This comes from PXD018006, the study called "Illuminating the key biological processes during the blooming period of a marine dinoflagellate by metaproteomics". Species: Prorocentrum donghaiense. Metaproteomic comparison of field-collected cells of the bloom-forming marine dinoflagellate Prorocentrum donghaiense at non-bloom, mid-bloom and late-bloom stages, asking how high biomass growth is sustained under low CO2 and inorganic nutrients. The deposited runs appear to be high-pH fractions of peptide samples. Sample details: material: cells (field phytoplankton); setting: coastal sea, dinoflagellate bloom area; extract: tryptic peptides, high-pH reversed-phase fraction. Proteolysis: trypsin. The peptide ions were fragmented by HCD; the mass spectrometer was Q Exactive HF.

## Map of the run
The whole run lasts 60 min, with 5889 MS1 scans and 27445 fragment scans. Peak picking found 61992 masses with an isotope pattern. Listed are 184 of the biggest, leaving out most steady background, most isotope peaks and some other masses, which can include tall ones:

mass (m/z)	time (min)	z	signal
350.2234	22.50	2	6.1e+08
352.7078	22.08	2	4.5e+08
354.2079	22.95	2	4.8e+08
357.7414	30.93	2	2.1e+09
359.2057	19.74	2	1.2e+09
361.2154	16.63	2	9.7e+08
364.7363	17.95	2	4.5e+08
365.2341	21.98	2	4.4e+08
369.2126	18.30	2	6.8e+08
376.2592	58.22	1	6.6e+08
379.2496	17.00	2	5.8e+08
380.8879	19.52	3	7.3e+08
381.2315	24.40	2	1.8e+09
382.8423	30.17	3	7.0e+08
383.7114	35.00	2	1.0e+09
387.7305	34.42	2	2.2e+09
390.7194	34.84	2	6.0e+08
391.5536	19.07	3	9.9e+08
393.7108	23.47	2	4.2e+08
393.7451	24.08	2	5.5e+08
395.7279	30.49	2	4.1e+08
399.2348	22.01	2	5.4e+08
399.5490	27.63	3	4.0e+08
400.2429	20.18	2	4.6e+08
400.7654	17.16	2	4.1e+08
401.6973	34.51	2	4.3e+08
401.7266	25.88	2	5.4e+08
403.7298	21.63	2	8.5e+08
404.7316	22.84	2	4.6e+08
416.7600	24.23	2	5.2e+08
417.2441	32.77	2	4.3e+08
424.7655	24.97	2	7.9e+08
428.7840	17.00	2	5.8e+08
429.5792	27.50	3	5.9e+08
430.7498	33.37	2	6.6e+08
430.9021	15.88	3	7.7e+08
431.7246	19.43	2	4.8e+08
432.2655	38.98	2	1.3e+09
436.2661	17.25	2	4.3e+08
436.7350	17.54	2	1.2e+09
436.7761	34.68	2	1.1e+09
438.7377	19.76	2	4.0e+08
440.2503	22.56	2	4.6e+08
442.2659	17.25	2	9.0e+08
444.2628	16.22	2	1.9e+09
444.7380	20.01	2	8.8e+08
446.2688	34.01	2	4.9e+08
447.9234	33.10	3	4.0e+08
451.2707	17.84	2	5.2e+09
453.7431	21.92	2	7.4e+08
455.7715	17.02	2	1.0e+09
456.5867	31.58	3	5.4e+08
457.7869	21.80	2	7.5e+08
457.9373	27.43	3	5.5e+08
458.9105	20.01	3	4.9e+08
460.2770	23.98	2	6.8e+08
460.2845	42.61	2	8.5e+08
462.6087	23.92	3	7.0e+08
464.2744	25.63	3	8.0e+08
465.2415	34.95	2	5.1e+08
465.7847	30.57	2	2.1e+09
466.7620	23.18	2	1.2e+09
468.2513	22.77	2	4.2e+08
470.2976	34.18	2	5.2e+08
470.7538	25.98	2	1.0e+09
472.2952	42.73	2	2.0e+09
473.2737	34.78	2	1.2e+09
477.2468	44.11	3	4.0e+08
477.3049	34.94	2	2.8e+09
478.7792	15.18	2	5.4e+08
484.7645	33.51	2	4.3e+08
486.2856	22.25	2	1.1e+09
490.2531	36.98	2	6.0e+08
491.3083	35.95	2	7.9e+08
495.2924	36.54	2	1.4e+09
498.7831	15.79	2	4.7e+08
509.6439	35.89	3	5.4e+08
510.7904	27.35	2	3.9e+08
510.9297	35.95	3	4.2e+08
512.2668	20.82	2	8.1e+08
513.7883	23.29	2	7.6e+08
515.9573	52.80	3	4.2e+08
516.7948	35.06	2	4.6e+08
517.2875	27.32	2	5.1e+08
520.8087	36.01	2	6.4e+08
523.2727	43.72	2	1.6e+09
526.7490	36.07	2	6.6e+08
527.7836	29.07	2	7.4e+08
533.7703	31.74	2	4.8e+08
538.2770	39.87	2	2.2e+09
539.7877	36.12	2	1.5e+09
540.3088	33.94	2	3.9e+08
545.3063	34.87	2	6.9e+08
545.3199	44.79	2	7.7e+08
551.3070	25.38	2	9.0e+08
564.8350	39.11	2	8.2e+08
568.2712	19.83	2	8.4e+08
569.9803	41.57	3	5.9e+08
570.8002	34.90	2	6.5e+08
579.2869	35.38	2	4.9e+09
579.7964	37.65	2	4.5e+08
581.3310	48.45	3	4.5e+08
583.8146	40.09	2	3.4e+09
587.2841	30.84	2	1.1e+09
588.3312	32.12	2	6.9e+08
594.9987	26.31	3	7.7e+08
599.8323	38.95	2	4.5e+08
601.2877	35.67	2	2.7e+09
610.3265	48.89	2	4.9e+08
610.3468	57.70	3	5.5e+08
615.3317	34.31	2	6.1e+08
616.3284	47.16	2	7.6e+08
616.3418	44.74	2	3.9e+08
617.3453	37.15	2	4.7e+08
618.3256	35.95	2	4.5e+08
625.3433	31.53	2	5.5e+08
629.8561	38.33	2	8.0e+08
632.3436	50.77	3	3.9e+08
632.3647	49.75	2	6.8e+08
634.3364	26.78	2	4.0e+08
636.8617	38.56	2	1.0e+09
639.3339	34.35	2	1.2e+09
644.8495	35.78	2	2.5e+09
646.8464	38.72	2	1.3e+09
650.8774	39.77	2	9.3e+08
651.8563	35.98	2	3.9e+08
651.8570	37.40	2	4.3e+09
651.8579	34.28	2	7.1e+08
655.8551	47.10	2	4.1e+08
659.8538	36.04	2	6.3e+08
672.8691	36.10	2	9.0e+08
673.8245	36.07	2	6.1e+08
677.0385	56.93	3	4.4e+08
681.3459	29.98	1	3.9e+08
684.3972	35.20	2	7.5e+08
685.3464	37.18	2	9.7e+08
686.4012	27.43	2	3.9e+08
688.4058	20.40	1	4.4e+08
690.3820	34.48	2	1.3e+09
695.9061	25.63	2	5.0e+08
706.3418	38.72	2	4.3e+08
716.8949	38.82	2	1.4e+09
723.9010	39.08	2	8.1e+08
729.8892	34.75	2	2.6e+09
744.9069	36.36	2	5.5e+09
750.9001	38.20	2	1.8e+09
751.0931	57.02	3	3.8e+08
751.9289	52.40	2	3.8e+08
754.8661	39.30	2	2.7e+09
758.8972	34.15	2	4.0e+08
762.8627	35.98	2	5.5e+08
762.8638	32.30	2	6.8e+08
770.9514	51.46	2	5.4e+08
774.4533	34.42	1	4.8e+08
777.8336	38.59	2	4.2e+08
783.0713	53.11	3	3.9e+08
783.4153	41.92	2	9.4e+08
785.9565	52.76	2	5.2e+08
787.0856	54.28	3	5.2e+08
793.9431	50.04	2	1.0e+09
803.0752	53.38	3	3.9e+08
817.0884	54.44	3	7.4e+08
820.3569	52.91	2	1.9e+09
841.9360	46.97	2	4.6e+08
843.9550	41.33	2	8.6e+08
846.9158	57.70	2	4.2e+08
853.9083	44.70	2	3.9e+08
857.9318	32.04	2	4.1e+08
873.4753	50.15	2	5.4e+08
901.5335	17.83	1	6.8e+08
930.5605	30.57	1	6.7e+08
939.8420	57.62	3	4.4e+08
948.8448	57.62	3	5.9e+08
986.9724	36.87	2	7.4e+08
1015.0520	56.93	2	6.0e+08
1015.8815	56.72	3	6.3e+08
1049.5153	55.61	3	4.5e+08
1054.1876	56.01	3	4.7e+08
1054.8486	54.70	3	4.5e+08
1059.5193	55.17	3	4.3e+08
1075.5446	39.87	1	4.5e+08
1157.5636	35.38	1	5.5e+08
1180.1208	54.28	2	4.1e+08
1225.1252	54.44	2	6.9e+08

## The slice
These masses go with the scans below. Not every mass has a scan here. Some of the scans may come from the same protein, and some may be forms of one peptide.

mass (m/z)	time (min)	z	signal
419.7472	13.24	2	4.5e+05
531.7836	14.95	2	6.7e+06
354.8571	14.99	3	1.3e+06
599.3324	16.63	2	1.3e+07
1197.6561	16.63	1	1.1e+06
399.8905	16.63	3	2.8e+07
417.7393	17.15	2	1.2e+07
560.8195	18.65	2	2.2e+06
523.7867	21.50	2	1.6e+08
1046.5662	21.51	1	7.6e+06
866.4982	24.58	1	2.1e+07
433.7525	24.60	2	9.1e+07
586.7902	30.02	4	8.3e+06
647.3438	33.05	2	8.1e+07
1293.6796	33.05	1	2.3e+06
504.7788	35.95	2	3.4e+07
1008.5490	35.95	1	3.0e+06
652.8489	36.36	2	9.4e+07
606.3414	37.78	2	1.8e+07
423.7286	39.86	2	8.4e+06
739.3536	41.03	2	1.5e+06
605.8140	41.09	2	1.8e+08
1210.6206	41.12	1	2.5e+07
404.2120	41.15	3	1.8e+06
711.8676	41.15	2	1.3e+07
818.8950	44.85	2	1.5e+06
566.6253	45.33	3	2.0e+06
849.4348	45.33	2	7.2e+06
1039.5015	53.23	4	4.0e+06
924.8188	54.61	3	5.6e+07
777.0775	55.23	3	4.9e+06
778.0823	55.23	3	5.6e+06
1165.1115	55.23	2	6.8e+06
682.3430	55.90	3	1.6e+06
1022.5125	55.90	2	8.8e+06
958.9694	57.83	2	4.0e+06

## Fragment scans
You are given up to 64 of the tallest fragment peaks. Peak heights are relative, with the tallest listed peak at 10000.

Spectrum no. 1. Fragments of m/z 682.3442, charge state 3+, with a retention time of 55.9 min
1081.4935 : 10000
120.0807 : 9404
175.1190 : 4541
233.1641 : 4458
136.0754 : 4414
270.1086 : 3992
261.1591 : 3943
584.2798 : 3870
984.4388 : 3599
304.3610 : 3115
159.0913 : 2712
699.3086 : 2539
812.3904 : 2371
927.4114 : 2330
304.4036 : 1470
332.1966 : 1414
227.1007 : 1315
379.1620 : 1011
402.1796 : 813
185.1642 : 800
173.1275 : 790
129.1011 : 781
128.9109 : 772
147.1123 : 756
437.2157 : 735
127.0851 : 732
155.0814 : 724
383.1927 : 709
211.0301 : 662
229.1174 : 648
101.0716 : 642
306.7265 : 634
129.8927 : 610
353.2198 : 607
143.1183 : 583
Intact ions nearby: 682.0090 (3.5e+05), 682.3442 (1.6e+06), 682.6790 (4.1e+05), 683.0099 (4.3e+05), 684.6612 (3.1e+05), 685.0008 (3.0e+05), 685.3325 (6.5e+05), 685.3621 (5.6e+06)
Plausible peptides: {"FLAVGGFGTLPGDLDFFDR at M+1": 0.99}
Marked peaks: 175.1190 = y1, 437.2157 = y3, 584.2798 = y4, 699.3086 = y5, 812.3904 = y6, 927.4114 = y7, 984.4388 = y8, 1081.4935 = y9, 261.1591 = b2, 332.1966 = b3, 233.1641 = a2, 127.0851 = internal-PG-CO, 155.0814 = internal-PG, 229.1174 = internal-DL, 270.1086 = internal-PGD, 383.1927 = internal-LPGD, 120.0807 = imm. F

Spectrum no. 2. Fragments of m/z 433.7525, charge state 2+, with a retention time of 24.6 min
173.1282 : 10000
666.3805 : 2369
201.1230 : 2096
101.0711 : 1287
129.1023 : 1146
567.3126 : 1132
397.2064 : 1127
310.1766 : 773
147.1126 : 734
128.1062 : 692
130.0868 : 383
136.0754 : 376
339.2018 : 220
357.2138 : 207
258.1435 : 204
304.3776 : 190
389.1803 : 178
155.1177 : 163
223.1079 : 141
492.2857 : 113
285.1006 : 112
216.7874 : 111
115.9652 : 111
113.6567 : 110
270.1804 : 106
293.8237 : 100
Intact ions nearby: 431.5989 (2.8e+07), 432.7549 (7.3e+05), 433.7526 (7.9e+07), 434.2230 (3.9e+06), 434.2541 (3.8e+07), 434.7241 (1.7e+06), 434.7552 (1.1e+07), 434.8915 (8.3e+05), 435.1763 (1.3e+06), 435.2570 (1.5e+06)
Plausible peptides: {"TVVGISYK": 0.99}
Marked peaks: 147.1126 = y1, 310.1766 = y2, 397.2064 = y3, 567.3126 = y5, 666.3805 = y6, 201.1230 = b2, 357.2138 = b4, 129.1023 = y1-H2O, 130.0868 = y1-NH3, 492.2857 = y4-H2O, 339.2018 = b4-H2O, 173.1282 = a2, 258.1435 = internal-GIS, 270.1804 = internal-VGI, 136.0754 = imm. Y

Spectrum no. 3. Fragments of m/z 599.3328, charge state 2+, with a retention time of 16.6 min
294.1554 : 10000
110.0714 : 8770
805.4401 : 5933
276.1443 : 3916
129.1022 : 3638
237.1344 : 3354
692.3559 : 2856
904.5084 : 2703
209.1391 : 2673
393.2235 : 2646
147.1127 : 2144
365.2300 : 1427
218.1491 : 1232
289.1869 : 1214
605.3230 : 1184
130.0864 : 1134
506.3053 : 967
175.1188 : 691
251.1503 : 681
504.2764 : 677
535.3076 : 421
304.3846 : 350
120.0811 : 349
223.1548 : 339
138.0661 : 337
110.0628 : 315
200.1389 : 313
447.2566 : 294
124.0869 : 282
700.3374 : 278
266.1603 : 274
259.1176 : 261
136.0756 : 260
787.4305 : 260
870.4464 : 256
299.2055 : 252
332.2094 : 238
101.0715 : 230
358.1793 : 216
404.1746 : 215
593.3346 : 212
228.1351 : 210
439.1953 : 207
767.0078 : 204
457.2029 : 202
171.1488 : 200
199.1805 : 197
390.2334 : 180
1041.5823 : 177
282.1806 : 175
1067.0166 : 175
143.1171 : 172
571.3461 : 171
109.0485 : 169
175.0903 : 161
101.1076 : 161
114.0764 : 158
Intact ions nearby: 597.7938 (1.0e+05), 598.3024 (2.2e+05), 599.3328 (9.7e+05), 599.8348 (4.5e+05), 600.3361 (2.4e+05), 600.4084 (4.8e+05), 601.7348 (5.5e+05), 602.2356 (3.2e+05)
Plausible peptides: {"GVHVLSTGGTAAK": 0.99}
Marked peaks: 147.1127 = y1, 218.1491 = y2, 289.1869 = y3, 390.2334 = y4, 447.2566 = y5, 504.2764 = y6, 605.3230 = y7, 692.3559 = y8, 805.4401 = y9, 904.5084 = y10, 294.1554 = b3, 393.2235 = b4, 506.3053 = b5, 593.3346 = b6, 130.0864 = y1-NH3, 200.1389 = y2-H2O, 787.4305 = y9-H2O, 276.1443 = b3-H2O, 129.1022 = a2, 266.1603 = a3, 365.2300 = a4, 209.1391 = internal-VH-CO, 237.1344 = internal-VH, 101.1076 = imm. K, 110.0714 = imm. H

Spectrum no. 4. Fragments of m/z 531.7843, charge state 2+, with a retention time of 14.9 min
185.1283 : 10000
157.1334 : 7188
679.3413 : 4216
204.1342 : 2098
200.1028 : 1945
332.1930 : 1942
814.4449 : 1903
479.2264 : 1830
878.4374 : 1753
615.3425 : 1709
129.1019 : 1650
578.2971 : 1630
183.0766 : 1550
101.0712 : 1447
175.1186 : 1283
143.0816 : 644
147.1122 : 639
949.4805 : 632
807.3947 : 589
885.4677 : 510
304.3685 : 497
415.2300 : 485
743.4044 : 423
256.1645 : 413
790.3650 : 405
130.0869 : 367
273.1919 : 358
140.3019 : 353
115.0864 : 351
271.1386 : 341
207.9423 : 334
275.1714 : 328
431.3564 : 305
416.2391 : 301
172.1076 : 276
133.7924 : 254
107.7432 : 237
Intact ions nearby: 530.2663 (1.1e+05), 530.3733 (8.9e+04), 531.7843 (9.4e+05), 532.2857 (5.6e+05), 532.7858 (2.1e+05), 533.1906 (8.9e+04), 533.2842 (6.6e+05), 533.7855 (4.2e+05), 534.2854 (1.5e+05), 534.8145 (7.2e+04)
Plausible peptides: {"LAAQTVM[Oxidation]GAGK": 0.99}
Marked peaks: 147.1122 = y1, 204.1342 = y2, 275.1714 = y3, 332.1930 = y4, 479.2264 = y5, 578.2971 = y6, 679.3413 = y7, 807.3947 = y8, 878.4374 = y9, 949.4805 = y10, 185.1283 = b2, 256.1645 = b3, 129.1019 = y1-H2O, 130.0869 = y1-NH3, 415.2300 = y5-CH4SO, 615.3425 = y7-CH4SO, 743.4044 = y8-CH4SO, 790.3650 = y8-NH3, 814.4449 = y9-CH4SO, 157.1334 = a2, 115.0864 = internal-AA-CO, 143.0816 = internal-AA, 172.1076 = internal-AQ-CO, 200.1028 = internal-AQ, 271.1386 = internal-AAQ, 101.0712 = imm. Q

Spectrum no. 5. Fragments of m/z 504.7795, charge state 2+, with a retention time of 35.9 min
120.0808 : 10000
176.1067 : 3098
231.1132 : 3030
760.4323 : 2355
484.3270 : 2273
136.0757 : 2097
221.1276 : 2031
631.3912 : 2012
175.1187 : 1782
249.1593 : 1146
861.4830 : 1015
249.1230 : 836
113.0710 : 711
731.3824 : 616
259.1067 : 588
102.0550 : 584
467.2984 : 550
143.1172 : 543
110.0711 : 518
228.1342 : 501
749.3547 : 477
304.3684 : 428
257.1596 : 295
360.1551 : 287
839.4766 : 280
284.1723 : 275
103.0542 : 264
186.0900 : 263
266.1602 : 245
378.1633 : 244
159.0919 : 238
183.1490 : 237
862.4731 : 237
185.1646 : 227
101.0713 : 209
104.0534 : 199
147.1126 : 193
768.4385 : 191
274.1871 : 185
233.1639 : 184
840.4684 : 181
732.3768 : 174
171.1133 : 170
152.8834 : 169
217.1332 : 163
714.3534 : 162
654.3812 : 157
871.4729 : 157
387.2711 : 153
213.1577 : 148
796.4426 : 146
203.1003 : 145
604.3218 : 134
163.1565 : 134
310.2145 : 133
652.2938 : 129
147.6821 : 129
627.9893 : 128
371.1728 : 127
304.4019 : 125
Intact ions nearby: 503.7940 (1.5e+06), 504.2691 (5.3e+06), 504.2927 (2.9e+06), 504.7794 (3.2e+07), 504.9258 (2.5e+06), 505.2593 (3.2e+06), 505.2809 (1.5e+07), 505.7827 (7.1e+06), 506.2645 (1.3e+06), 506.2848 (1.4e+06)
Plausible peptides: {"FTEFPIVR": 0.99}
Marked peaks: 175.1187 = y1, 274.1871 = y2, 387.2711 = y3, 484.3270 = y4, 631.3912 = y5, 760.4323 = y6, 861.4830 = y7, 249.1230 = b2, 378.1633 = b3, 257.1596 = y2-NH3, 467.2984 = y4-NH3, 231.1132 = b2-H2O, 360.1551 = b3-H2O, 221.1276 = a2, 185.1646 = internal-IV-CO, 213.1577 = internal-IV, 310.2145 = internal-PIV, 102.0550 = imm. E, 120.0808 = imm. F

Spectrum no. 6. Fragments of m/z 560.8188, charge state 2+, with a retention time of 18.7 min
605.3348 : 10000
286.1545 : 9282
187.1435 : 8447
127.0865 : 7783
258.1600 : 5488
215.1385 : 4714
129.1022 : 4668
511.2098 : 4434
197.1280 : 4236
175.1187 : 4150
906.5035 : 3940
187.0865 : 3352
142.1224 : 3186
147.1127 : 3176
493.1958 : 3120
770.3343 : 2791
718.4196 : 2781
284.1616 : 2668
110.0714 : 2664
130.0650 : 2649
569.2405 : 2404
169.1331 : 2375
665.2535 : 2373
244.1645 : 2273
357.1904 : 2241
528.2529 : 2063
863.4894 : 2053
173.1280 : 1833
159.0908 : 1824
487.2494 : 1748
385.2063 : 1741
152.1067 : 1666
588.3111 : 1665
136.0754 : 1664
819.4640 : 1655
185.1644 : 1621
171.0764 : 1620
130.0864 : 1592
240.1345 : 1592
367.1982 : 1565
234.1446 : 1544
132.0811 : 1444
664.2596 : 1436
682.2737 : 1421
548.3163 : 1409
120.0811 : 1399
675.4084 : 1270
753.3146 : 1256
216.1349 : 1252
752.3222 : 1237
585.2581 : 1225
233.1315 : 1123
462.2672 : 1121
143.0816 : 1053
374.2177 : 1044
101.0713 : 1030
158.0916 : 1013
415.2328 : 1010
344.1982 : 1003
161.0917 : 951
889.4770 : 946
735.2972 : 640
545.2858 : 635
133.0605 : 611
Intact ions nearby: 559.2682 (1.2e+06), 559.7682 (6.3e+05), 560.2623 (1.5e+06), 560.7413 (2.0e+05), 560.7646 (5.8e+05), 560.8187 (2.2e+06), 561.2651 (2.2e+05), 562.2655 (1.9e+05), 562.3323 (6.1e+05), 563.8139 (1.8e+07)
Plausible peptides: {"LTSTLGTTK[Carbamyl]R": 0.90}
Marked peaks: 175.1187 = y1, 548.3163 = y4, 605.3348 = y5, 718.4196 = y6, 819.4640 = y7, 906.5035 = y8, 215.1385 = b2, 158.0916 = y1-NH3, 588.3111 = y5-NH3, 889.4770 = y8-NH3, 197.1280 = b2-H2O, 284.1616 = b3-H2O, 385.2063 = b4-H2O, 187.1435 = a2

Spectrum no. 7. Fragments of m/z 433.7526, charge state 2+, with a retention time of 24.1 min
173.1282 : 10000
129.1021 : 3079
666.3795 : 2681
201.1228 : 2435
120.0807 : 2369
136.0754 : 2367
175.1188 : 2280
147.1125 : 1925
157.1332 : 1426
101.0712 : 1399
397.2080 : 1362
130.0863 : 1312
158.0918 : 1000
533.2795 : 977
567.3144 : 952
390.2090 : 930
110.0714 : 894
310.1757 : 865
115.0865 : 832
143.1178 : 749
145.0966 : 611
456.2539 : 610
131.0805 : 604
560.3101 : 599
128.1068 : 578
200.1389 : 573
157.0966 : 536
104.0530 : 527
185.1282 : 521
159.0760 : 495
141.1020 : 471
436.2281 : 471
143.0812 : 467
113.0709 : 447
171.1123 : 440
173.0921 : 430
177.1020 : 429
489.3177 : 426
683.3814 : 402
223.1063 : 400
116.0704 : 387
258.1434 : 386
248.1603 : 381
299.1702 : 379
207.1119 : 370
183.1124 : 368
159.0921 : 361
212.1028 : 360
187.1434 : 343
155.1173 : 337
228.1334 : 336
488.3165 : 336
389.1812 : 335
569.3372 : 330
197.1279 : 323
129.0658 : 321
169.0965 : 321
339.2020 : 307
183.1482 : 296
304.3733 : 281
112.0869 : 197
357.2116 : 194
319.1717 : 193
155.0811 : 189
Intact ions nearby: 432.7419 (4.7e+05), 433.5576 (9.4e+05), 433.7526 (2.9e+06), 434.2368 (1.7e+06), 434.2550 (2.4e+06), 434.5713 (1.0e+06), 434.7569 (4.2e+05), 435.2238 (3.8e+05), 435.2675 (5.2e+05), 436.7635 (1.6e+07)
The same precursor as scan 2. The peaks in common include scan 2's b2, b4, y1, y2, y3, y5 and y6.
Plausible peptides: {"TVVGISYK": 0.99}
Marked peaks: 147.1125 = y1, 310.1757 = y2, 397.2080 = y3, 567.3144 = y5, 666.3795 = y6, 201.1228 = b2, 357.2116 = b4, 129.1021 = y1-H2O, 130.0863 = y1-NH3, 183.1124 = b2-H2O, 339.2020 = b4-H2O, 173.1282 = a2, 143.1178 = internal-GI-CO, 157.0966 = internal-VG, 171.1123 = internal-GI, 258.1434 = internal-GIS, 136.0754 = imm. Y

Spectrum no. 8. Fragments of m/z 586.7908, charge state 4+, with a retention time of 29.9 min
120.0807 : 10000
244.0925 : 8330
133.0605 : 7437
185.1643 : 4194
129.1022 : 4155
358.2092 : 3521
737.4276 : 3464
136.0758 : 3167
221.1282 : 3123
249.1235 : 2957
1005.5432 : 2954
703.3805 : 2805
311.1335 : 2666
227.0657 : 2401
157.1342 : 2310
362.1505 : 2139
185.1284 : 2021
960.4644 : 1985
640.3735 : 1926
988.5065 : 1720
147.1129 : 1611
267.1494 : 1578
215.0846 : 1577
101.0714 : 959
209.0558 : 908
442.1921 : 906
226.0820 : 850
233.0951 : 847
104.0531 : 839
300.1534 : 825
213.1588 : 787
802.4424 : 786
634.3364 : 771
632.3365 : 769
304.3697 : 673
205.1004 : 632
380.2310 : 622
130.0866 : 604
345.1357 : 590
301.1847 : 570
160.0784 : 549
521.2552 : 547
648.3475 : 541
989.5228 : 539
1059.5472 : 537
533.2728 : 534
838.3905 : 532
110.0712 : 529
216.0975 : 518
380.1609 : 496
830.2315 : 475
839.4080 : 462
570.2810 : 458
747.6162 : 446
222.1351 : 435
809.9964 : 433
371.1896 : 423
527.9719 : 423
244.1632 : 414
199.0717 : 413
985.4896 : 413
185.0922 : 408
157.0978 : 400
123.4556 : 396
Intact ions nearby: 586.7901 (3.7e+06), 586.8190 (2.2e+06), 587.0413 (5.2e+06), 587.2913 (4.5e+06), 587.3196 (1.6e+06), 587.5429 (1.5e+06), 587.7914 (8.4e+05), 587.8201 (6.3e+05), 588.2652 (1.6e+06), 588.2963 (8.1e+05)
Plausible peptides: none found

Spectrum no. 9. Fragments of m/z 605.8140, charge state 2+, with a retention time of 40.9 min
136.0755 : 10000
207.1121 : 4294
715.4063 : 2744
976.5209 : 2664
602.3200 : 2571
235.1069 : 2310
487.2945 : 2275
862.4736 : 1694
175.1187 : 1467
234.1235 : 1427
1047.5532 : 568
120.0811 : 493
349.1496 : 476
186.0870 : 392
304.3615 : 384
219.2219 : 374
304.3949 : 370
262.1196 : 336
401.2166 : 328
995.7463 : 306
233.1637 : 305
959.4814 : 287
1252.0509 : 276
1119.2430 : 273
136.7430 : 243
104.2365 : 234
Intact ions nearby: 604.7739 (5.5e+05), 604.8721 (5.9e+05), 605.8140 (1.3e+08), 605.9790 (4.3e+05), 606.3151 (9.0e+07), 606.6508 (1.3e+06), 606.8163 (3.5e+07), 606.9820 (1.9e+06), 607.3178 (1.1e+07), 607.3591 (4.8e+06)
Plausible peptides: {"YANFLDQALR": 0.99}
Marked peaks: 175.1187 = y1, 487.2945 = y4, 602.3200 = y5, 715.4063 = y6, 862.4736 = y7, 976.5209 = y8, 1047.5532 = y9, 235.1069 = b2, 349.1496 = b3, 959.4814 = y8-NH3, 207.1121 = a2, 186.0870 = internal-AN, 234.1235 = internal-NF-CO, 262.1196 = internal-NF, 120.0811 = imm. F, 136.0755 = imm. Y

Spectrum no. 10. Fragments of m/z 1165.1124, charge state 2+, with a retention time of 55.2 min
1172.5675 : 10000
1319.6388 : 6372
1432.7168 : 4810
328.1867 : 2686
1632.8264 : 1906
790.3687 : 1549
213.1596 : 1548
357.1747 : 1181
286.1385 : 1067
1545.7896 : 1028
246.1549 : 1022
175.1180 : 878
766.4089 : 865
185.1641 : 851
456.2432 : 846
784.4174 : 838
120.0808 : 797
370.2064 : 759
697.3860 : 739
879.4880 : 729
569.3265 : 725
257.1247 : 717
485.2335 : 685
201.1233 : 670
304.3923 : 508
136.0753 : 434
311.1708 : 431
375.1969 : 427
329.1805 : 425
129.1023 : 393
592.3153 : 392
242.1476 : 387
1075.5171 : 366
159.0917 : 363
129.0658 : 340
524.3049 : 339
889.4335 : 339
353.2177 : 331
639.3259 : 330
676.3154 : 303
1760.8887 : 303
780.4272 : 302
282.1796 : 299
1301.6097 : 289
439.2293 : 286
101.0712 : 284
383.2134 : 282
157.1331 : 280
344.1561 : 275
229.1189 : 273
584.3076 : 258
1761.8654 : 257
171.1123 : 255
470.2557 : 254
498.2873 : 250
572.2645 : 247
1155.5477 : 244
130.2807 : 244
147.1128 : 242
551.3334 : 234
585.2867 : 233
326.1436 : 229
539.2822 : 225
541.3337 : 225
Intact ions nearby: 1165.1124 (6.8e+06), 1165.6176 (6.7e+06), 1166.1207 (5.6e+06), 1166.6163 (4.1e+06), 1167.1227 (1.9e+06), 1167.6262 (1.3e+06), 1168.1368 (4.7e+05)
Plausible peptides: {"VLDLGAQSIIFPWVNTAEEAR": 0.99}
Marked peaks: 175.1180 = y1, 246.1549 = y2, 375.1969 = y3, 676.3154 = y6, 790.3687 = y7, 889.4335 = y8, 1075.5171 = y9, 1172.5675 = y10, 1319.6388 = y11, 1432.7168 = y12, 1545.7896 = y13, 1632.8264 = y14, 1760.8887 = y15, 213.1596 = b2, 328.1867 = b3, 498.2873 = b5, 569.3265 = b6, 697.3860 = b7, 784.4174 = b8, 1155.5477 = y10-NH3, 1301.6097 = y11-H2O, 766.4089 = b8-H2O, 879.4880 = b9-H2O, 185.1641 = a2, 541.3337 = a6, 129.0658 = internal-GA, 171.1123 = internal-LG, 201.1233 = internal-SI, 229.1189 = internal-LD, 242.1476 = internal-LGA, 257.1247 = internal-GAQ, 286.1385 = internal-DLG, 311.1708 = internal-QSI-H2O, 329.1805 = internal-QSI, 344.1561 = internal-GAQS, 357.1747 = internal-DLGA, 370.2064 = internal-LGAQ, 101.0712 = imm. Q, 120.0808 = imm. F, 159.0917 = imm. W

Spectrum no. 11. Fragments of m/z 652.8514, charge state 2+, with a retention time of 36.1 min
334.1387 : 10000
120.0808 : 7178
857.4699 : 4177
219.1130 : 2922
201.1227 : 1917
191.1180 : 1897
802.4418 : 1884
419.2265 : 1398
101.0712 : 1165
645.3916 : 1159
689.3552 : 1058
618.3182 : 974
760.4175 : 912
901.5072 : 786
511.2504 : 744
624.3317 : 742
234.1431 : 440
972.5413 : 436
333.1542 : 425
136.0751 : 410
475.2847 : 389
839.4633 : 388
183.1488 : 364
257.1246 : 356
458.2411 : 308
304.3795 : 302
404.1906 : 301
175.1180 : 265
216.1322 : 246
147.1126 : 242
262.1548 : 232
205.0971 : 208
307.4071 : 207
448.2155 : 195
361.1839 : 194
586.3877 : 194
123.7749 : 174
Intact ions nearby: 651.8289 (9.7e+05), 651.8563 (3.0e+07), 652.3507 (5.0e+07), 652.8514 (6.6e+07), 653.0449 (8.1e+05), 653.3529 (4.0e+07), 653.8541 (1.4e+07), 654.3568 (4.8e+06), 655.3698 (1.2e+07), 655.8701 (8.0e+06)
Plausible peptides: {"FGQAVLAGLSGER": 0.99}
Marked peaks: 175.1180 = y1, 361.1839 = y3, 448.2155 = y4, 618.3182 = y6, 689.3552 = y7, 802.4418 = y8, 901.5072 = y9, 972.5413 = y10, 205.0971 = b2, 333.1542 = b3, 404.1906 = b4, 839.4633 = b9-H2O, 257.1246 = internal-GQA, 101.0712 = imm. Q, 120.0808 = imm. F

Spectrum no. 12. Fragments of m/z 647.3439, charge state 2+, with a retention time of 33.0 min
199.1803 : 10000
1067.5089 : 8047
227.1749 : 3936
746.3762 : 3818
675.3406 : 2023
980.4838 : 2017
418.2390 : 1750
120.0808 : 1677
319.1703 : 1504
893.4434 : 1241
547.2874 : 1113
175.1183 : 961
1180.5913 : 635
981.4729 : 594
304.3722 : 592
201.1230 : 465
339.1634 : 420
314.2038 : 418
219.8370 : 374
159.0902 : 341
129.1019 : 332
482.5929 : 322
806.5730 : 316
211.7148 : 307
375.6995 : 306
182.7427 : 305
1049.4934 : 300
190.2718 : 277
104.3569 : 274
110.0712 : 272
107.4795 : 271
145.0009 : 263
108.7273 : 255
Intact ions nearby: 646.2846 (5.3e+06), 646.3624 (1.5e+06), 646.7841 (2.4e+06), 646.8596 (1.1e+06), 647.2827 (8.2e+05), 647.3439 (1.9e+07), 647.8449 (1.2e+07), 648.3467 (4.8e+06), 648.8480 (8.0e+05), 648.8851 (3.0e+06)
Plausible peptides: {"ILSSFAQEVGSR": 0.99}
Marked peaks: 175.1183 = y1, 319.1703 = y3, 418.2390 = y4, 675.3406 = y6, 746.3762 = y7, 893.4434 = y8, 980.4838 = y9, 1067.5089 = y10, 1180.5913 = y11, 227.1749 = b2, 314.2038 = b3, 1049.4934 = y10-H2O, 199.1803 = a2, 201.1230 = internal-LS, 120.0808 = imm. F

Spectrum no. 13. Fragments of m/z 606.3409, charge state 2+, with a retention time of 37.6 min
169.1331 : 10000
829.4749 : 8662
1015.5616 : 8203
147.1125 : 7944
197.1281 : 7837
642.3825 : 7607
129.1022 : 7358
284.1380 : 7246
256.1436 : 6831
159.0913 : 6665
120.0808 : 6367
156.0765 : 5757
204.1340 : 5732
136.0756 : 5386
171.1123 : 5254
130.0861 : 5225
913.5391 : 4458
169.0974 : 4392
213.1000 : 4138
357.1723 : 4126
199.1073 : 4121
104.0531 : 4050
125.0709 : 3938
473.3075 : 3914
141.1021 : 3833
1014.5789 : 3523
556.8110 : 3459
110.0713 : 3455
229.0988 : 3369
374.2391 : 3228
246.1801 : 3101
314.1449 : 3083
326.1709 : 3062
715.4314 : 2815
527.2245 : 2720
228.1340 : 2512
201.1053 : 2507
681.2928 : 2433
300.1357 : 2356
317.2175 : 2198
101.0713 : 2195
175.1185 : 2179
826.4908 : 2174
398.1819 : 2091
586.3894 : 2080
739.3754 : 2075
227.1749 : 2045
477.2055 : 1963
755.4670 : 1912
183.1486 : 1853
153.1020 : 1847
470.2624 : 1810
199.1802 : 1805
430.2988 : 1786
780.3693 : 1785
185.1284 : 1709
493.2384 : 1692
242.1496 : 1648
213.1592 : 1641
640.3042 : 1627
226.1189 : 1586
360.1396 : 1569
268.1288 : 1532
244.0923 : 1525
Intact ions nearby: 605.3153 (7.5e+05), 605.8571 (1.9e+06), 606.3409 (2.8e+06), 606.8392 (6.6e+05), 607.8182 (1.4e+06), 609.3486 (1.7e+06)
Plausible peptides: {"VPWNEIVQVK": 0.99}
Marked peaks: 147.1125 = y1, 246.1801 = y2, 374.2391 = y3, 473.3075 = y4, 586.3894 = y5, 715.4314 = y6, 829.4749 = y7, 1015.5616 = y8, 556.8110 = y9++, 197.1281 = b2, 739.3754 = b6, 129.1022 = y1-H2O, 130.0861 = y1-NH3, 169.1331 = a2, 398.1819 = internal-PWN, 470.2624 = internal-EIVQ, 527.2245 = internal-PWNE, 640.3042 = internal-PWNEI, 101.0713 = imm. Q, 159.0913 = imm. W

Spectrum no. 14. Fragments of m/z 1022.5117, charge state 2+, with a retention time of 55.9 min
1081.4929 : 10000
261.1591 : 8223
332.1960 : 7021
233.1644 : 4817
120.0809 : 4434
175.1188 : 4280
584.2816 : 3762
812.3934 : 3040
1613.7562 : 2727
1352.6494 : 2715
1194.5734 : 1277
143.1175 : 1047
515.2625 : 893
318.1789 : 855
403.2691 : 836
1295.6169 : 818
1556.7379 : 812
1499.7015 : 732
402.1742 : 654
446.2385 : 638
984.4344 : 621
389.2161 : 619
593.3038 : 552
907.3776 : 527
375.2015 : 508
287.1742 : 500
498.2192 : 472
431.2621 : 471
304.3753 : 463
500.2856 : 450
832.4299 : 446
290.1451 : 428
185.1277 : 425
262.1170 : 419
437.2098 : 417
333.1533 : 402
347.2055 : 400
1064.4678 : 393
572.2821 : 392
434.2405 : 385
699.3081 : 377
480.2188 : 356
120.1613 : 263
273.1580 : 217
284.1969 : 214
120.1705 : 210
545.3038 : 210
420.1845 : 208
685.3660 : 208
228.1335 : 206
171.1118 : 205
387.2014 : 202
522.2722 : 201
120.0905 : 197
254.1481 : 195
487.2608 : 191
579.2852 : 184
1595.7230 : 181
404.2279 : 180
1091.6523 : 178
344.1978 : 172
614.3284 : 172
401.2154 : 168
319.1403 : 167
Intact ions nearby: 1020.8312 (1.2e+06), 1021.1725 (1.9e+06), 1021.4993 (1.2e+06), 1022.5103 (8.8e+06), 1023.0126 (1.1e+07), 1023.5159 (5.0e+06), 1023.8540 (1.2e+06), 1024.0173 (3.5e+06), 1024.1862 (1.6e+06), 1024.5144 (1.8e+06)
Plausible peptides: {"FLAVGGFGTLPGDLDFFDR": 0.99}
Marked peaks: 175.1188 = y1, 290.1451 = y2, 437.2098 = y3, 584.2816 = y4, 699.3081 = y5, 812.3934 = y6, 984.4344 = y8, 1081.4929 = y9, 1194.5734 = y10, 1295.6169 = y11, 1352.6494 = y12, 1499.7015 = y13, 1556.7379 = y14, 1613.7562 = y15, 261.1591 = b2, 332.1960 = b3, 431.2621 = b4, 545.3038 = b6, 420.1845 = y3-NH3, 1064.4678 = y9-NH3, 832.4299 = b9-H2O, 233.1644 = a2, 403.2691 = a4, 143.1175 = internal-AV-CO, 171.1118 = internal-AV, 185.1277 = internal-LA, 228.1335 = internal-AVG, 262.1170 = internal-GGF, 284.1969 = internal-LAV, 319.1403 = internal-GGFG, 498.2192 = internal-PGDLD, 120.0809 = imm. F

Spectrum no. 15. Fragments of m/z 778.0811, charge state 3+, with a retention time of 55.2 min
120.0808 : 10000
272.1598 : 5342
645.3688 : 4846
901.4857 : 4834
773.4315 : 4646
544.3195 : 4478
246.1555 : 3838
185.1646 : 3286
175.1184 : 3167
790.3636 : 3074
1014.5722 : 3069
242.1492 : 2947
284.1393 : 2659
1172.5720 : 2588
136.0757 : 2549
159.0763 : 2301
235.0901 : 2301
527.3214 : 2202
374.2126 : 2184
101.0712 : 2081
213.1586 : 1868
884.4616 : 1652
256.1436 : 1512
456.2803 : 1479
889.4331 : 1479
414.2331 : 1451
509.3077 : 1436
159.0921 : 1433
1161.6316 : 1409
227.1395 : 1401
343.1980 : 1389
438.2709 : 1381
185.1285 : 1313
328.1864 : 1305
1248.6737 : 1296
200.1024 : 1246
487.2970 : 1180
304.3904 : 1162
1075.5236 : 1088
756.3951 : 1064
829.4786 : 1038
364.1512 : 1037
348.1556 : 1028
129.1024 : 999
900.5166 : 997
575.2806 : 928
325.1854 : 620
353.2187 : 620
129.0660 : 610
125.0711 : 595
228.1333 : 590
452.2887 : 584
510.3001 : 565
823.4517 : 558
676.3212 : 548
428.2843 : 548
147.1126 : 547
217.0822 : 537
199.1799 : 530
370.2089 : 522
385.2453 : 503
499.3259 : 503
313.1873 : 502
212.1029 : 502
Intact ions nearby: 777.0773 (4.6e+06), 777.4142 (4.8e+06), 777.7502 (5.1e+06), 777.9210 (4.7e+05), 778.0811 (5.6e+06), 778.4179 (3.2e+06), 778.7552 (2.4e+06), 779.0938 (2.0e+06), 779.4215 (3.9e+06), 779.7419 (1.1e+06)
Plausible peptides: {"VLDLGAQSIIFPWVNTAEEAR at M+3": 0.98}
Marked peaks: 175.1184 = y1, 246.1555 = y2, 575.2806 = y5, 676.3212 = y6, 790.3636 = y7, 889.4331 = y8, 1075.5236 = y9, 1172.5720 = y10, 213.1586 = b2, 328.1864 = b3, 185.1646 = a2, 242.1492 = internal-LGA, 370.2089 = internal-LGAQ, 101.0712 = imm. Q, 120.0808 = imm. F, 159.0921 = imm. W

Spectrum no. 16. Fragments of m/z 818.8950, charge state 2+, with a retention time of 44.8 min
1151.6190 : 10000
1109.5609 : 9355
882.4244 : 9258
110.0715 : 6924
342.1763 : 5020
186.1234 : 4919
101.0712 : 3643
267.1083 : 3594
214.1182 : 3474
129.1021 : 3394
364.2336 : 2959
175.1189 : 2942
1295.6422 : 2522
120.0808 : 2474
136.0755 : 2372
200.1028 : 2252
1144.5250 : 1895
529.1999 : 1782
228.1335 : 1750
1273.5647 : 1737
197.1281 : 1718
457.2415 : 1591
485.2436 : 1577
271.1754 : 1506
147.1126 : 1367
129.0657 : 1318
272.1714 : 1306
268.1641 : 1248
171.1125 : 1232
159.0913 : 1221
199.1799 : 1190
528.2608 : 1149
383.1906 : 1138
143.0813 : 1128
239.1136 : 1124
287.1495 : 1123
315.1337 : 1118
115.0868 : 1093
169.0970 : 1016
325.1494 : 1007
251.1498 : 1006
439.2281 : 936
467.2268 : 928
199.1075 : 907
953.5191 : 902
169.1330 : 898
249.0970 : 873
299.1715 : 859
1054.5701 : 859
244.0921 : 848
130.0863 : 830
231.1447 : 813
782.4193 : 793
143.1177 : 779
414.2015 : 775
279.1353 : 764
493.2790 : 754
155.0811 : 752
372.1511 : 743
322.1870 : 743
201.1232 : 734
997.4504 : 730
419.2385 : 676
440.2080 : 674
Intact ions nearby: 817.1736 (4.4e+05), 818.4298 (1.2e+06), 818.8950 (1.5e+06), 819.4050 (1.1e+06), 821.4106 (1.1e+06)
Plausible peptides: {"IIHEFDPWFNYR": 0.90}
Marked peaks: 175.1189 = y1, 882.4244 = y6, 997.4504 = y7, 1144.5250 = y8, 1273.5647 = y9, 364.2336 = b3, 493.2790 = b4, 199.1799 = a2, 529.1999 = internal-HEFD, 110.0715 = imm. H, 120.0808 = imm. F, 136.0755 = imm. Y, 159.0913 = imm. W

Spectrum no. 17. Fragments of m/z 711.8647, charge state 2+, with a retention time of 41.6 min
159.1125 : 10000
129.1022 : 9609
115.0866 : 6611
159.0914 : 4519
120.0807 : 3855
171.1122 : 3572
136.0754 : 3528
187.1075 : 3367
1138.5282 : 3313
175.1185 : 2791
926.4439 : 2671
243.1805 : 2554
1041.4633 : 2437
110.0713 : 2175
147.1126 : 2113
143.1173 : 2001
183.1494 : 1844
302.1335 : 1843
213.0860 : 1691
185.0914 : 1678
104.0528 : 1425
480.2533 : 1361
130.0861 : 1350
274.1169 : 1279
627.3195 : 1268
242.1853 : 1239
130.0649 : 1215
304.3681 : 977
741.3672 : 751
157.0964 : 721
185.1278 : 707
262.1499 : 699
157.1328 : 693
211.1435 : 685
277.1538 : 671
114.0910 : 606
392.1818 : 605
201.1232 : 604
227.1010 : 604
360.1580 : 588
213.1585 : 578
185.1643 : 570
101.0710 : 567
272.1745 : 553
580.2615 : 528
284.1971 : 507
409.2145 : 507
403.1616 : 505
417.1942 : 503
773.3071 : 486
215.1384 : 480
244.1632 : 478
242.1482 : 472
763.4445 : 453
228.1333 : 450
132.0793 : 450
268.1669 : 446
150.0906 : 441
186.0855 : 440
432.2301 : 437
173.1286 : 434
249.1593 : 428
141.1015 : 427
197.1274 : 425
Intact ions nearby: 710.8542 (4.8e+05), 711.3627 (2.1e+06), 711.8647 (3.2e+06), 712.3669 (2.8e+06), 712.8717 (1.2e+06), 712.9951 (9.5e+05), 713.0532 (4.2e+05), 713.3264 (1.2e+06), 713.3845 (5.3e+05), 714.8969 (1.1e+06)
Plausible peptides: {"IGLPDGQNFAFSR at M+1": 0.99}
Marked peaks: 175.1185 = y1, 262.1499 = y2, 409.2145 = y3, 480.2533 = y4, 627.3195 = y5, 741.3672 = y6, 926.4439 = y8, 1041.4633 = y9, 1138.5282 = y10, 171.1122 = b2, 284.1971 = b3, 143.1173 = a2, 268.1669 = internal-GLP, 101.0710 = imm. Q, 120.0807 = imm. F

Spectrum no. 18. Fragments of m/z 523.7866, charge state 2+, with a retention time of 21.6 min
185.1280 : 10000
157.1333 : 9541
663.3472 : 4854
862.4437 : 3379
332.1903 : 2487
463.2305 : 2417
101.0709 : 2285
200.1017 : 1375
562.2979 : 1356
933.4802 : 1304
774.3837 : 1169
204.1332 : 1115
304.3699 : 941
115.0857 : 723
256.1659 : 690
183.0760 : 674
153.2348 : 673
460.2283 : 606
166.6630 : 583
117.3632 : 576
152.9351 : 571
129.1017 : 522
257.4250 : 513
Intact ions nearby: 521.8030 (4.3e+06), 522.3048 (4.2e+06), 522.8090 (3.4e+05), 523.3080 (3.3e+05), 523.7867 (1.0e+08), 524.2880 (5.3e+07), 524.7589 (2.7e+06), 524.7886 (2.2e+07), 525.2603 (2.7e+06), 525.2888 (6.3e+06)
Compared with scan 4, this peptide measures about 16.00 Da lighter. Recurring here: that scan's b2, b3, y2 and y4. Shifted by that mass: that scan's y5 to 463.2305, y6 to 562.2979, y7 to 663.3472, y9 to 862.4437, y10 to 933.4802.
Plausible peptides: {"LAAQTVMGAGK": 0.99}
Marked peaks: 204.1332 = y2, 332.1903 = y4, 463.2305 = y5, 562.2979 = y6, 663.3472 = y7, 862.4437 = y9, 933.4802 = y10, 185.1280 = b2, 256.1659 = b3, 129.1017 = y1-H2O, 774.3837 = y8-NH3, 157.1333 = a2, 200.1017 = internal-AQ, 101.0709 = imm. Q

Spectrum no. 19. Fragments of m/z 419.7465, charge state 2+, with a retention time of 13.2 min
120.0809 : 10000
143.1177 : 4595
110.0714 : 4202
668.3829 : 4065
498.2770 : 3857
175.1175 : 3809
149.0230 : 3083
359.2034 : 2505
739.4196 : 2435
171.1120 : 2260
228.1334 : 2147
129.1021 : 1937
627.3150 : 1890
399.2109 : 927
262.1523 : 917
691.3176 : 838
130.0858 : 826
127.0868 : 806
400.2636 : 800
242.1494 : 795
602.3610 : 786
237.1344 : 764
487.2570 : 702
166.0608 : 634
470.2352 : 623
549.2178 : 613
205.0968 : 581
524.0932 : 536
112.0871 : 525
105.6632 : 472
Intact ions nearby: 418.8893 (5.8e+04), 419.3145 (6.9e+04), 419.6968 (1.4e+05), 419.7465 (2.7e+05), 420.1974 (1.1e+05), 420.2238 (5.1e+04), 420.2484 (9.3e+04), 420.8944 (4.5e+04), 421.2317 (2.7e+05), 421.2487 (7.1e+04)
Plausible peptides: {"VAGIVHSR": 0.98}
Marked peaks: 175.1175 = y1, 262.1523 = y2, 399.2109 = y3, 498.2770 = y4, 668.3829 = y6, 739.4196 = y7, 171.1120 = b2, 228.1334 = b3, 143.1177 = a2, 237.1344 = internal-VH, 242.1494 = internal-AGI, 110.0714 = imm. H, 112.0871 = imm. R-NH3

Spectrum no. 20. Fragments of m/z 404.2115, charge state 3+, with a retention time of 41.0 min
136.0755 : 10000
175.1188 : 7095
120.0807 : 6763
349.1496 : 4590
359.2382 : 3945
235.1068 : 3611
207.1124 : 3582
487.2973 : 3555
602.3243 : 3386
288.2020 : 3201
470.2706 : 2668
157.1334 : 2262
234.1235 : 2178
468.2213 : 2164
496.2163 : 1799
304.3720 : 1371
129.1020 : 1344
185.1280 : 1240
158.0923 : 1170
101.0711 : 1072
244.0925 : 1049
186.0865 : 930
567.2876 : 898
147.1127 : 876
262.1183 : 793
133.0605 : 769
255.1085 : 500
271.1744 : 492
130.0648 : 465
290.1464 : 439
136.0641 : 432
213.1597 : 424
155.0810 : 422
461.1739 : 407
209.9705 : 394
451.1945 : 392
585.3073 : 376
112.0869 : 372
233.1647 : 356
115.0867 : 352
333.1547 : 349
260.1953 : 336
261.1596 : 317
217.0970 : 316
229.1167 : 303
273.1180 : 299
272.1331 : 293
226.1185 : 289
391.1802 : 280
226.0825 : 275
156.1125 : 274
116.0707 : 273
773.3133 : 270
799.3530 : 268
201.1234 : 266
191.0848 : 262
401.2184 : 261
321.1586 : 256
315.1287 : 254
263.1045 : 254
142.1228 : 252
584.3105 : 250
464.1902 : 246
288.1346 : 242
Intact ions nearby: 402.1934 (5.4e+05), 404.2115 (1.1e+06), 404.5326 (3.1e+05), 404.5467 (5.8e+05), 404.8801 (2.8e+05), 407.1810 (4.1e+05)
Same neutral mass as scan 9, at another charge and at about the same time. Recurring here: scan 9's b2, b3, y1, y4 and y5.
Plausible peptides: {"YANFLDQALR": 0.99}
Marked peaks: 175.1188 = y1, 288.2020 = y2, 359.2382 = y3, 487.2973 = y4, 602.3243 = y5, 235.1068 = b2, 349.1496 = b3, 496.2163 = b4, 158.0923 = y1-NH3, 271.1744 = y2-NH3, 470.2706 = y4-NH3, 584.3105 = y5-H2O, 217.0970 = b2-H2O, 207.1124 = a2, 321.1586 = a3, 468.2213 = a4, 157.1334 = internal-AL-CO, 185.1280 = internal-AL, 186.0865 = internal-AN, 201.1234 = internal-LD-CO, 229.1167 = internal-LD, 233.1647 = internal-FL-CO, 234.1235 = internal-NF-CO, 244.0925 = internal-DQ, 261.1596 = internal-FL, 262.1183 = internal-NF, 315.1287 = internal-DQA, 333.1547 = internal-ANF, 101.0711 = imm. Q, 112.0869 = imm. R-NH3, 120.0807 = imm. F, 136.0755 = imm. Y

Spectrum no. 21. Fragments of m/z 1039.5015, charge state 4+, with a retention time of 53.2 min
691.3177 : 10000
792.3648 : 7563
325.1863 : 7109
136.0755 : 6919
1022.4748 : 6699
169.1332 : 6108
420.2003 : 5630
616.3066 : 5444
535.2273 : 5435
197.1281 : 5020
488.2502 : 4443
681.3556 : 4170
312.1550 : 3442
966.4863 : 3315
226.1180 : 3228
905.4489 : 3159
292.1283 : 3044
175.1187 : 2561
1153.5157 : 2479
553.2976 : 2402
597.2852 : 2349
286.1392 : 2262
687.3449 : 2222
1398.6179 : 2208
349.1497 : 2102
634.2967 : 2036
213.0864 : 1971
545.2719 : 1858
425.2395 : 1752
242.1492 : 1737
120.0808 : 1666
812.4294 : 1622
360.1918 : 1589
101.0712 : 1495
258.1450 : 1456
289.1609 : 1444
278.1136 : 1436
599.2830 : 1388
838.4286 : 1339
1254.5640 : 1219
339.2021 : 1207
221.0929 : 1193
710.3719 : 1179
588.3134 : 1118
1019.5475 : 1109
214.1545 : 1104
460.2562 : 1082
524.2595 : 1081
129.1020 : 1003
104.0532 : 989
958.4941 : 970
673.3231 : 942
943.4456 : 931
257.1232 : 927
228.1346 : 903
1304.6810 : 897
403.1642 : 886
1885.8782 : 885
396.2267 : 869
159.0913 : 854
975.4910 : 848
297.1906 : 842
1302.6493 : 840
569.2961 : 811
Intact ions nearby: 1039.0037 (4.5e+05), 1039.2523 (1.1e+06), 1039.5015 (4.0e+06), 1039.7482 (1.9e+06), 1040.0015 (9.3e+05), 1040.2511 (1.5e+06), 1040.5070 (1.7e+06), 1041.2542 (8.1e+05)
Plausible peptides: {"IGLPDGQNFAFSRWEPARGPGQDDLVITHWQ[Deamidated]WQSSR at M+2": 0.20, "IGLPDGQNFAFSRWEPARGPGQDDLVITHWQWQ[Deamidated]SSR at M+2": 0.20, "IGLPDGQN[Deamidated]FAFSRWEPARGPGQDDLVITHWQWQSSR at M+2": 0.05, "other": 0.55}
Marked peaks (top candidate): 175.1187 = y1, 792.3648 = y6, 553.2976 = b6, 681.3556 = b7, 101.0712 = imm. Q, 120.0808 = imm. F, 159.0913 = imm. W

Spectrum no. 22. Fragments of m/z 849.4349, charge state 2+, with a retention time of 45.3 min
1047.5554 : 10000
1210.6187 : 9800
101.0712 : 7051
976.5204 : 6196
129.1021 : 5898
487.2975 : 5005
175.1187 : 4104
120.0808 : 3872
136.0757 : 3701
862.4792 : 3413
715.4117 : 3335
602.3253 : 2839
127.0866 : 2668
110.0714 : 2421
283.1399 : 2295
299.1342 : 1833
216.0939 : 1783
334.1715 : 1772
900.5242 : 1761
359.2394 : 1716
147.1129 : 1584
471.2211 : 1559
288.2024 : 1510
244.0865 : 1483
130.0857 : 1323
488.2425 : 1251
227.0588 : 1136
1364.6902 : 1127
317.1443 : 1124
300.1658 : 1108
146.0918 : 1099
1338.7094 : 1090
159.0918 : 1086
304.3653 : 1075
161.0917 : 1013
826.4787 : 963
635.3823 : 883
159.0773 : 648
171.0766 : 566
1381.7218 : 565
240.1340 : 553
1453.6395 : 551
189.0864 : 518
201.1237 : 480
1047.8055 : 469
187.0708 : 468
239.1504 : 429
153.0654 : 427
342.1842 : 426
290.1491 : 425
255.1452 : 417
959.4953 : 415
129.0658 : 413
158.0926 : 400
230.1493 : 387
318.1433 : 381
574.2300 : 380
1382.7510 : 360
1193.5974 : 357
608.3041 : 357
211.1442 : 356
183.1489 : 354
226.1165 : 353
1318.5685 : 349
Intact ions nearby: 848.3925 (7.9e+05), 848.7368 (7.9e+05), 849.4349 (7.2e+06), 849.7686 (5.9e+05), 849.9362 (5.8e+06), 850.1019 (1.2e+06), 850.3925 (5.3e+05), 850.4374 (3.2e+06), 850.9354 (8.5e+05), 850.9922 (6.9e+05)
Compared with scan 9, this peptide measures about 487.24 Da heavier. The peaks in common include that scan's y1, y4, y5, y6, y7, y8 and y9.
Plausible peptides: {"TSQK[Carbamyl]YANFLDQALR": 0.90}
Marked peaks: 175.1187 = y1, 288.2024 = y2, 359.2394 = y3, 487.2975 = y4, 602.3253 = y5, 715.4117 = y6, 862.4792 = y7, 976.5204 = y8, 1047.5554 = y9, 1210.6187 = y10, 1381.7218 = y11, 189.0864 = b2, 317.1443 = b3, 488.2425 = b4, 158.0926 = y1-NH3, 959.4953 = y8-NH3, 1193.5974 = y10-NH3, 1364.6902 = y11-NH3, 171.0766 = b2-H2O, 299.1342 = b3-H2O, 471.2211 = b4-NH3, 161.0917 = a2, 300.1658 = internal-QK[Carbamyl], 101.0712 = imm. Q, 120.0808 = imm. F, 136.0757 = imm. Y

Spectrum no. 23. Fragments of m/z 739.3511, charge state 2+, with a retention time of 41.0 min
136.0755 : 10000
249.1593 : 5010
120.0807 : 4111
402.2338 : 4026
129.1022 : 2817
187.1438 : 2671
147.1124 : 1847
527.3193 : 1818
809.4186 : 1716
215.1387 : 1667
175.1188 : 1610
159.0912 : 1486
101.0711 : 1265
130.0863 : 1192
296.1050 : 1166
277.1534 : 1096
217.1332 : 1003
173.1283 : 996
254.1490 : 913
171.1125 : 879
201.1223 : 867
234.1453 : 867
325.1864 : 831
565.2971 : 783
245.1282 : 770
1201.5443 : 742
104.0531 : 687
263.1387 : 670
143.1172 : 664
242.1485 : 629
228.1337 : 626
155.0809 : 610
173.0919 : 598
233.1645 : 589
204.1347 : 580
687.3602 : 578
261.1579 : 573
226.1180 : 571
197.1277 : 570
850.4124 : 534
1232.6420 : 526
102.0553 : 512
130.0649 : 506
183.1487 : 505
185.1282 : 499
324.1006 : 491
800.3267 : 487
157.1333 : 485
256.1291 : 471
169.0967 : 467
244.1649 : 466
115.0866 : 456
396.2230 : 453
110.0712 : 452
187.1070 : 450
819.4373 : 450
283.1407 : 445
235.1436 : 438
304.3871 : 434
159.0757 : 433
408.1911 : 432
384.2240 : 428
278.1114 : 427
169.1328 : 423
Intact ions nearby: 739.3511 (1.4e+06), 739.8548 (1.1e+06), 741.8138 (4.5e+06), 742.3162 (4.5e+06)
Plausible peptides: {"YLGGYDPFYPASK": 0.99}
Marked peaks: 147.1124 = y1, 234.1453 = y2, 402.2338 = y4, 565.2971 = y5, 809.4186 = y7, 1201.5443 = y11, 277.1534 = b2, 129.1022 = y1-H2O, 130.0863 = y1-NH3, 384.2240 = y4-H2O, 249.1593 = a2, 143.1172 = internal-LG-CO, 159.0757 = internal-AS, 169.0967 = internal-PA, 171.1125 = internal-LG, 217.1332 = internal-PF-CO, 228.1337 = internal-LGG, 245.1282 = internal-PF, 256.1291 = internal-PAS, 278.1114 = internal-GGY, 408.1911 = internal-PFY, 120.0807 = imm. F, 136.0755 = imm. Y

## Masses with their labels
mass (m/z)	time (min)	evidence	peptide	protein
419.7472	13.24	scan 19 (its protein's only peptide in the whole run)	VAGIVHSR	Aspartokinase (A0ABN9YCW9) (rests on one peptide)
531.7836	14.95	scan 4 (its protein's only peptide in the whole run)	LAAQTVM[Oxidation]GAGK	Pyrroline-5-carboxylate reductase (A0ABN9WQ09) (rests on one peptide)
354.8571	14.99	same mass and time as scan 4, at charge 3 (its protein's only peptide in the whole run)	LAAQTVM[Oxidation]GAGK	Pyrroline-5-carboxylate reductase (A0ABN9WQ09) (rests on one peptide)
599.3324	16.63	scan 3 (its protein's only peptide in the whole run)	GVHVLSTGGTAAK	MGS-like domain-containing protein (A0ABN9UFV4) (rests on one peptide)
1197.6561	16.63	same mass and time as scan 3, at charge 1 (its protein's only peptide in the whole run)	GVHVLSTGGTAAK	MGS-like domain-containing protein (A0ABN9UFV4) (rests on one peptide)
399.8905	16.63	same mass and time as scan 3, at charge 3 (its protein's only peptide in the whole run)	GVHVLSTGGTAAK	MGS-like domain-containing protein (A0ABN9UFV4) (rests on one peptide)
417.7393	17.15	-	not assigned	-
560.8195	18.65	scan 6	LTSTLGTTK[Carbamyl]R	Eukaryotic translation initiation factor 2A (A0ABN9VQ64)
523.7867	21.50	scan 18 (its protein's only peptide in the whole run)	LAAQTVMGAGK	Pyrroline-5-carboxylate reductase (A0ABN9WQ09) (rests on one peptide)
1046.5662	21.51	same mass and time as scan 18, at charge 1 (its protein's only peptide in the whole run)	LAAQTVMGAGK	Pyrroline-5-carboxylate reductase (A0ABN9WQ09) (rests on one peptide)
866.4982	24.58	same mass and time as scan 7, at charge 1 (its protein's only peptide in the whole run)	TVVGISYK	UspA domain-containing protein (A0ABN9SIZ3) (rests on one peptide)
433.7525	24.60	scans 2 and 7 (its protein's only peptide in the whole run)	TVVGISYK	UspA domain-containing protein (A0ABN9SIZ3) (rests on one peptide)
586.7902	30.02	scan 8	not assigned	-
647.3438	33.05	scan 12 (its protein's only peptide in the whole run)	ILSSFAQEVGSR	Uncharacterized protein (A0ABN9Q663) (rests on one peptide)
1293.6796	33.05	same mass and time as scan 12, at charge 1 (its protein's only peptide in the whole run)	ILSSFAQEVGSR	Uncharacterized protein (A0ABN9Q663) (rests on one peptide)
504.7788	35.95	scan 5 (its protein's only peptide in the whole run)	FTEFPIVR	Uncharacterized protein (A0ABN9V3Y5) (rests on one peptide)
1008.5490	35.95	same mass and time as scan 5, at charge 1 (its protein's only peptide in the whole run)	FTEFPIVR	Uncharacterized protein (A0ABN9V3Y5) (rests on one peptide)
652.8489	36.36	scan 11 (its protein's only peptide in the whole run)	FGQAVLAGLSGER	Lactate/malate dehydrogenase C-terminal domain-containing protein (A0ABN9THS2) (rests on one peptide)
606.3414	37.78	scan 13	VPWNEIVQVK	HpcH/HpaI aldolase/citrate lyase domain-containing protein (A0ABN9QB30)
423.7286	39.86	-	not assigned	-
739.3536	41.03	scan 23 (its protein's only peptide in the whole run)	YLGGYDPFYPASK	Protein kinase domain-containing protein (A0ABN9W254) (rests on one peptide)
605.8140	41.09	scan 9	YANFLDQALR	40S ribosomal protein S18 (A0ABN9UL79)
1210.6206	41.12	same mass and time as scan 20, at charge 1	YANFLDQALR	40S ribosomal protein S18 (A0ABN9UL79)
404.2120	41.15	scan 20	YANFLDQALR	40S ribosomal protein S18 (A0ABN9UL79)
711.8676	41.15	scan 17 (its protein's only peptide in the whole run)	IGLPDGQNFAFSR at M+1	Oxidoreductase molybdopterin-binding domain-containing protein (A0ABN9RGG7) (rests on one peptide)
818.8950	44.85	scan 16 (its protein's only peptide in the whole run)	IIHEFDPWFNYR	dolichyl-diphosphooligosaccharide--protein glycotransferase (A0ABN9SKQ6) (rests on one peptide)
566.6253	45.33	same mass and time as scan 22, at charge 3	TSQK[Carbamyl]YANFLDQALR	40S ribosomal protein S18 (A0ABN9UL79)
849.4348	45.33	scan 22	TSQK[Carbamyl]YANFLDQALR	40S ribosomal protein S18 (A0ABN9UL79)
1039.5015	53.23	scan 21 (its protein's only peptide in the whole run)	IGLPDGQNFAFSRWEPARGPGQDDLVITHWQ[Deamidated]WQSSR at M+2 (only a guess)	Oxidoreductase molybdopterin-binding domain-containing protein (A0ABN9RGG7), if the peptide is right (rests on one peptide)
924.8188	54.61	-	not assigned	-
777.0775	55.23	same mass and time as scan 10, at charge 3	VLDLGAQSIIFPWVNTAEEAR	HpcH/HpaI aldolase/citrate lyase domain-containing protein (A0ABN9QB30)
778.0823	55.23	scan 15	VLDLGAQSIIFPWVNTAEEAR at M+3	HpcH/HpaI aldolase/citrate lyase domain-containing protein (A0ABN9QB30)
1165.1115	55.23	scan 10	VLDLGAQSIIFPWVNTAEEAR	HpcH/HpaI aldolase/citrate lyase domain-containing protein (A0ABN9QB30)
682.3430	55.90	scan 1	FLAVGGFGTLPGDLDFFDR at M+1	Eukaryotic translation initiation factor 2A (A0ABN9VQ64)
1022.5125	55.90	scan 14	FLAVGGFGTLPGDLDFFDR	Eukaryotic translation initiation factor 2A (A0ABN9VQ64)
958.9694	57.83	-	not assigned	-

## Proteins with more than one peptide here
- Scans 1, 6 and 14: 2 peptides of Eukaryotic translation initiation factor 2A (PCOR1329_LOCUS59805, A0ABN9VQ64, Prorocentrum cordatum). These scans cover residues 254-263 and 274-292 of its 558 residues.
- Scans 9, 20 and 22: 2 peptides of 40S ribosomal protein S18 (PCOR1329_LOCUS49514, A0ABN9UL79, Prorocentrum cordatum). These scans cover residues 115-128 of its 171 residues.
- Scans 10, 13 and 15: 2 peptides of HpcH/HpaI aldolase/citrate lyase domain-containing protein (PCOR1329_LOCUS8731, A0ABN9QB30, Prorocentrum cordatum). These scans cover residues 197-206 and 208-228 of its 386 residues.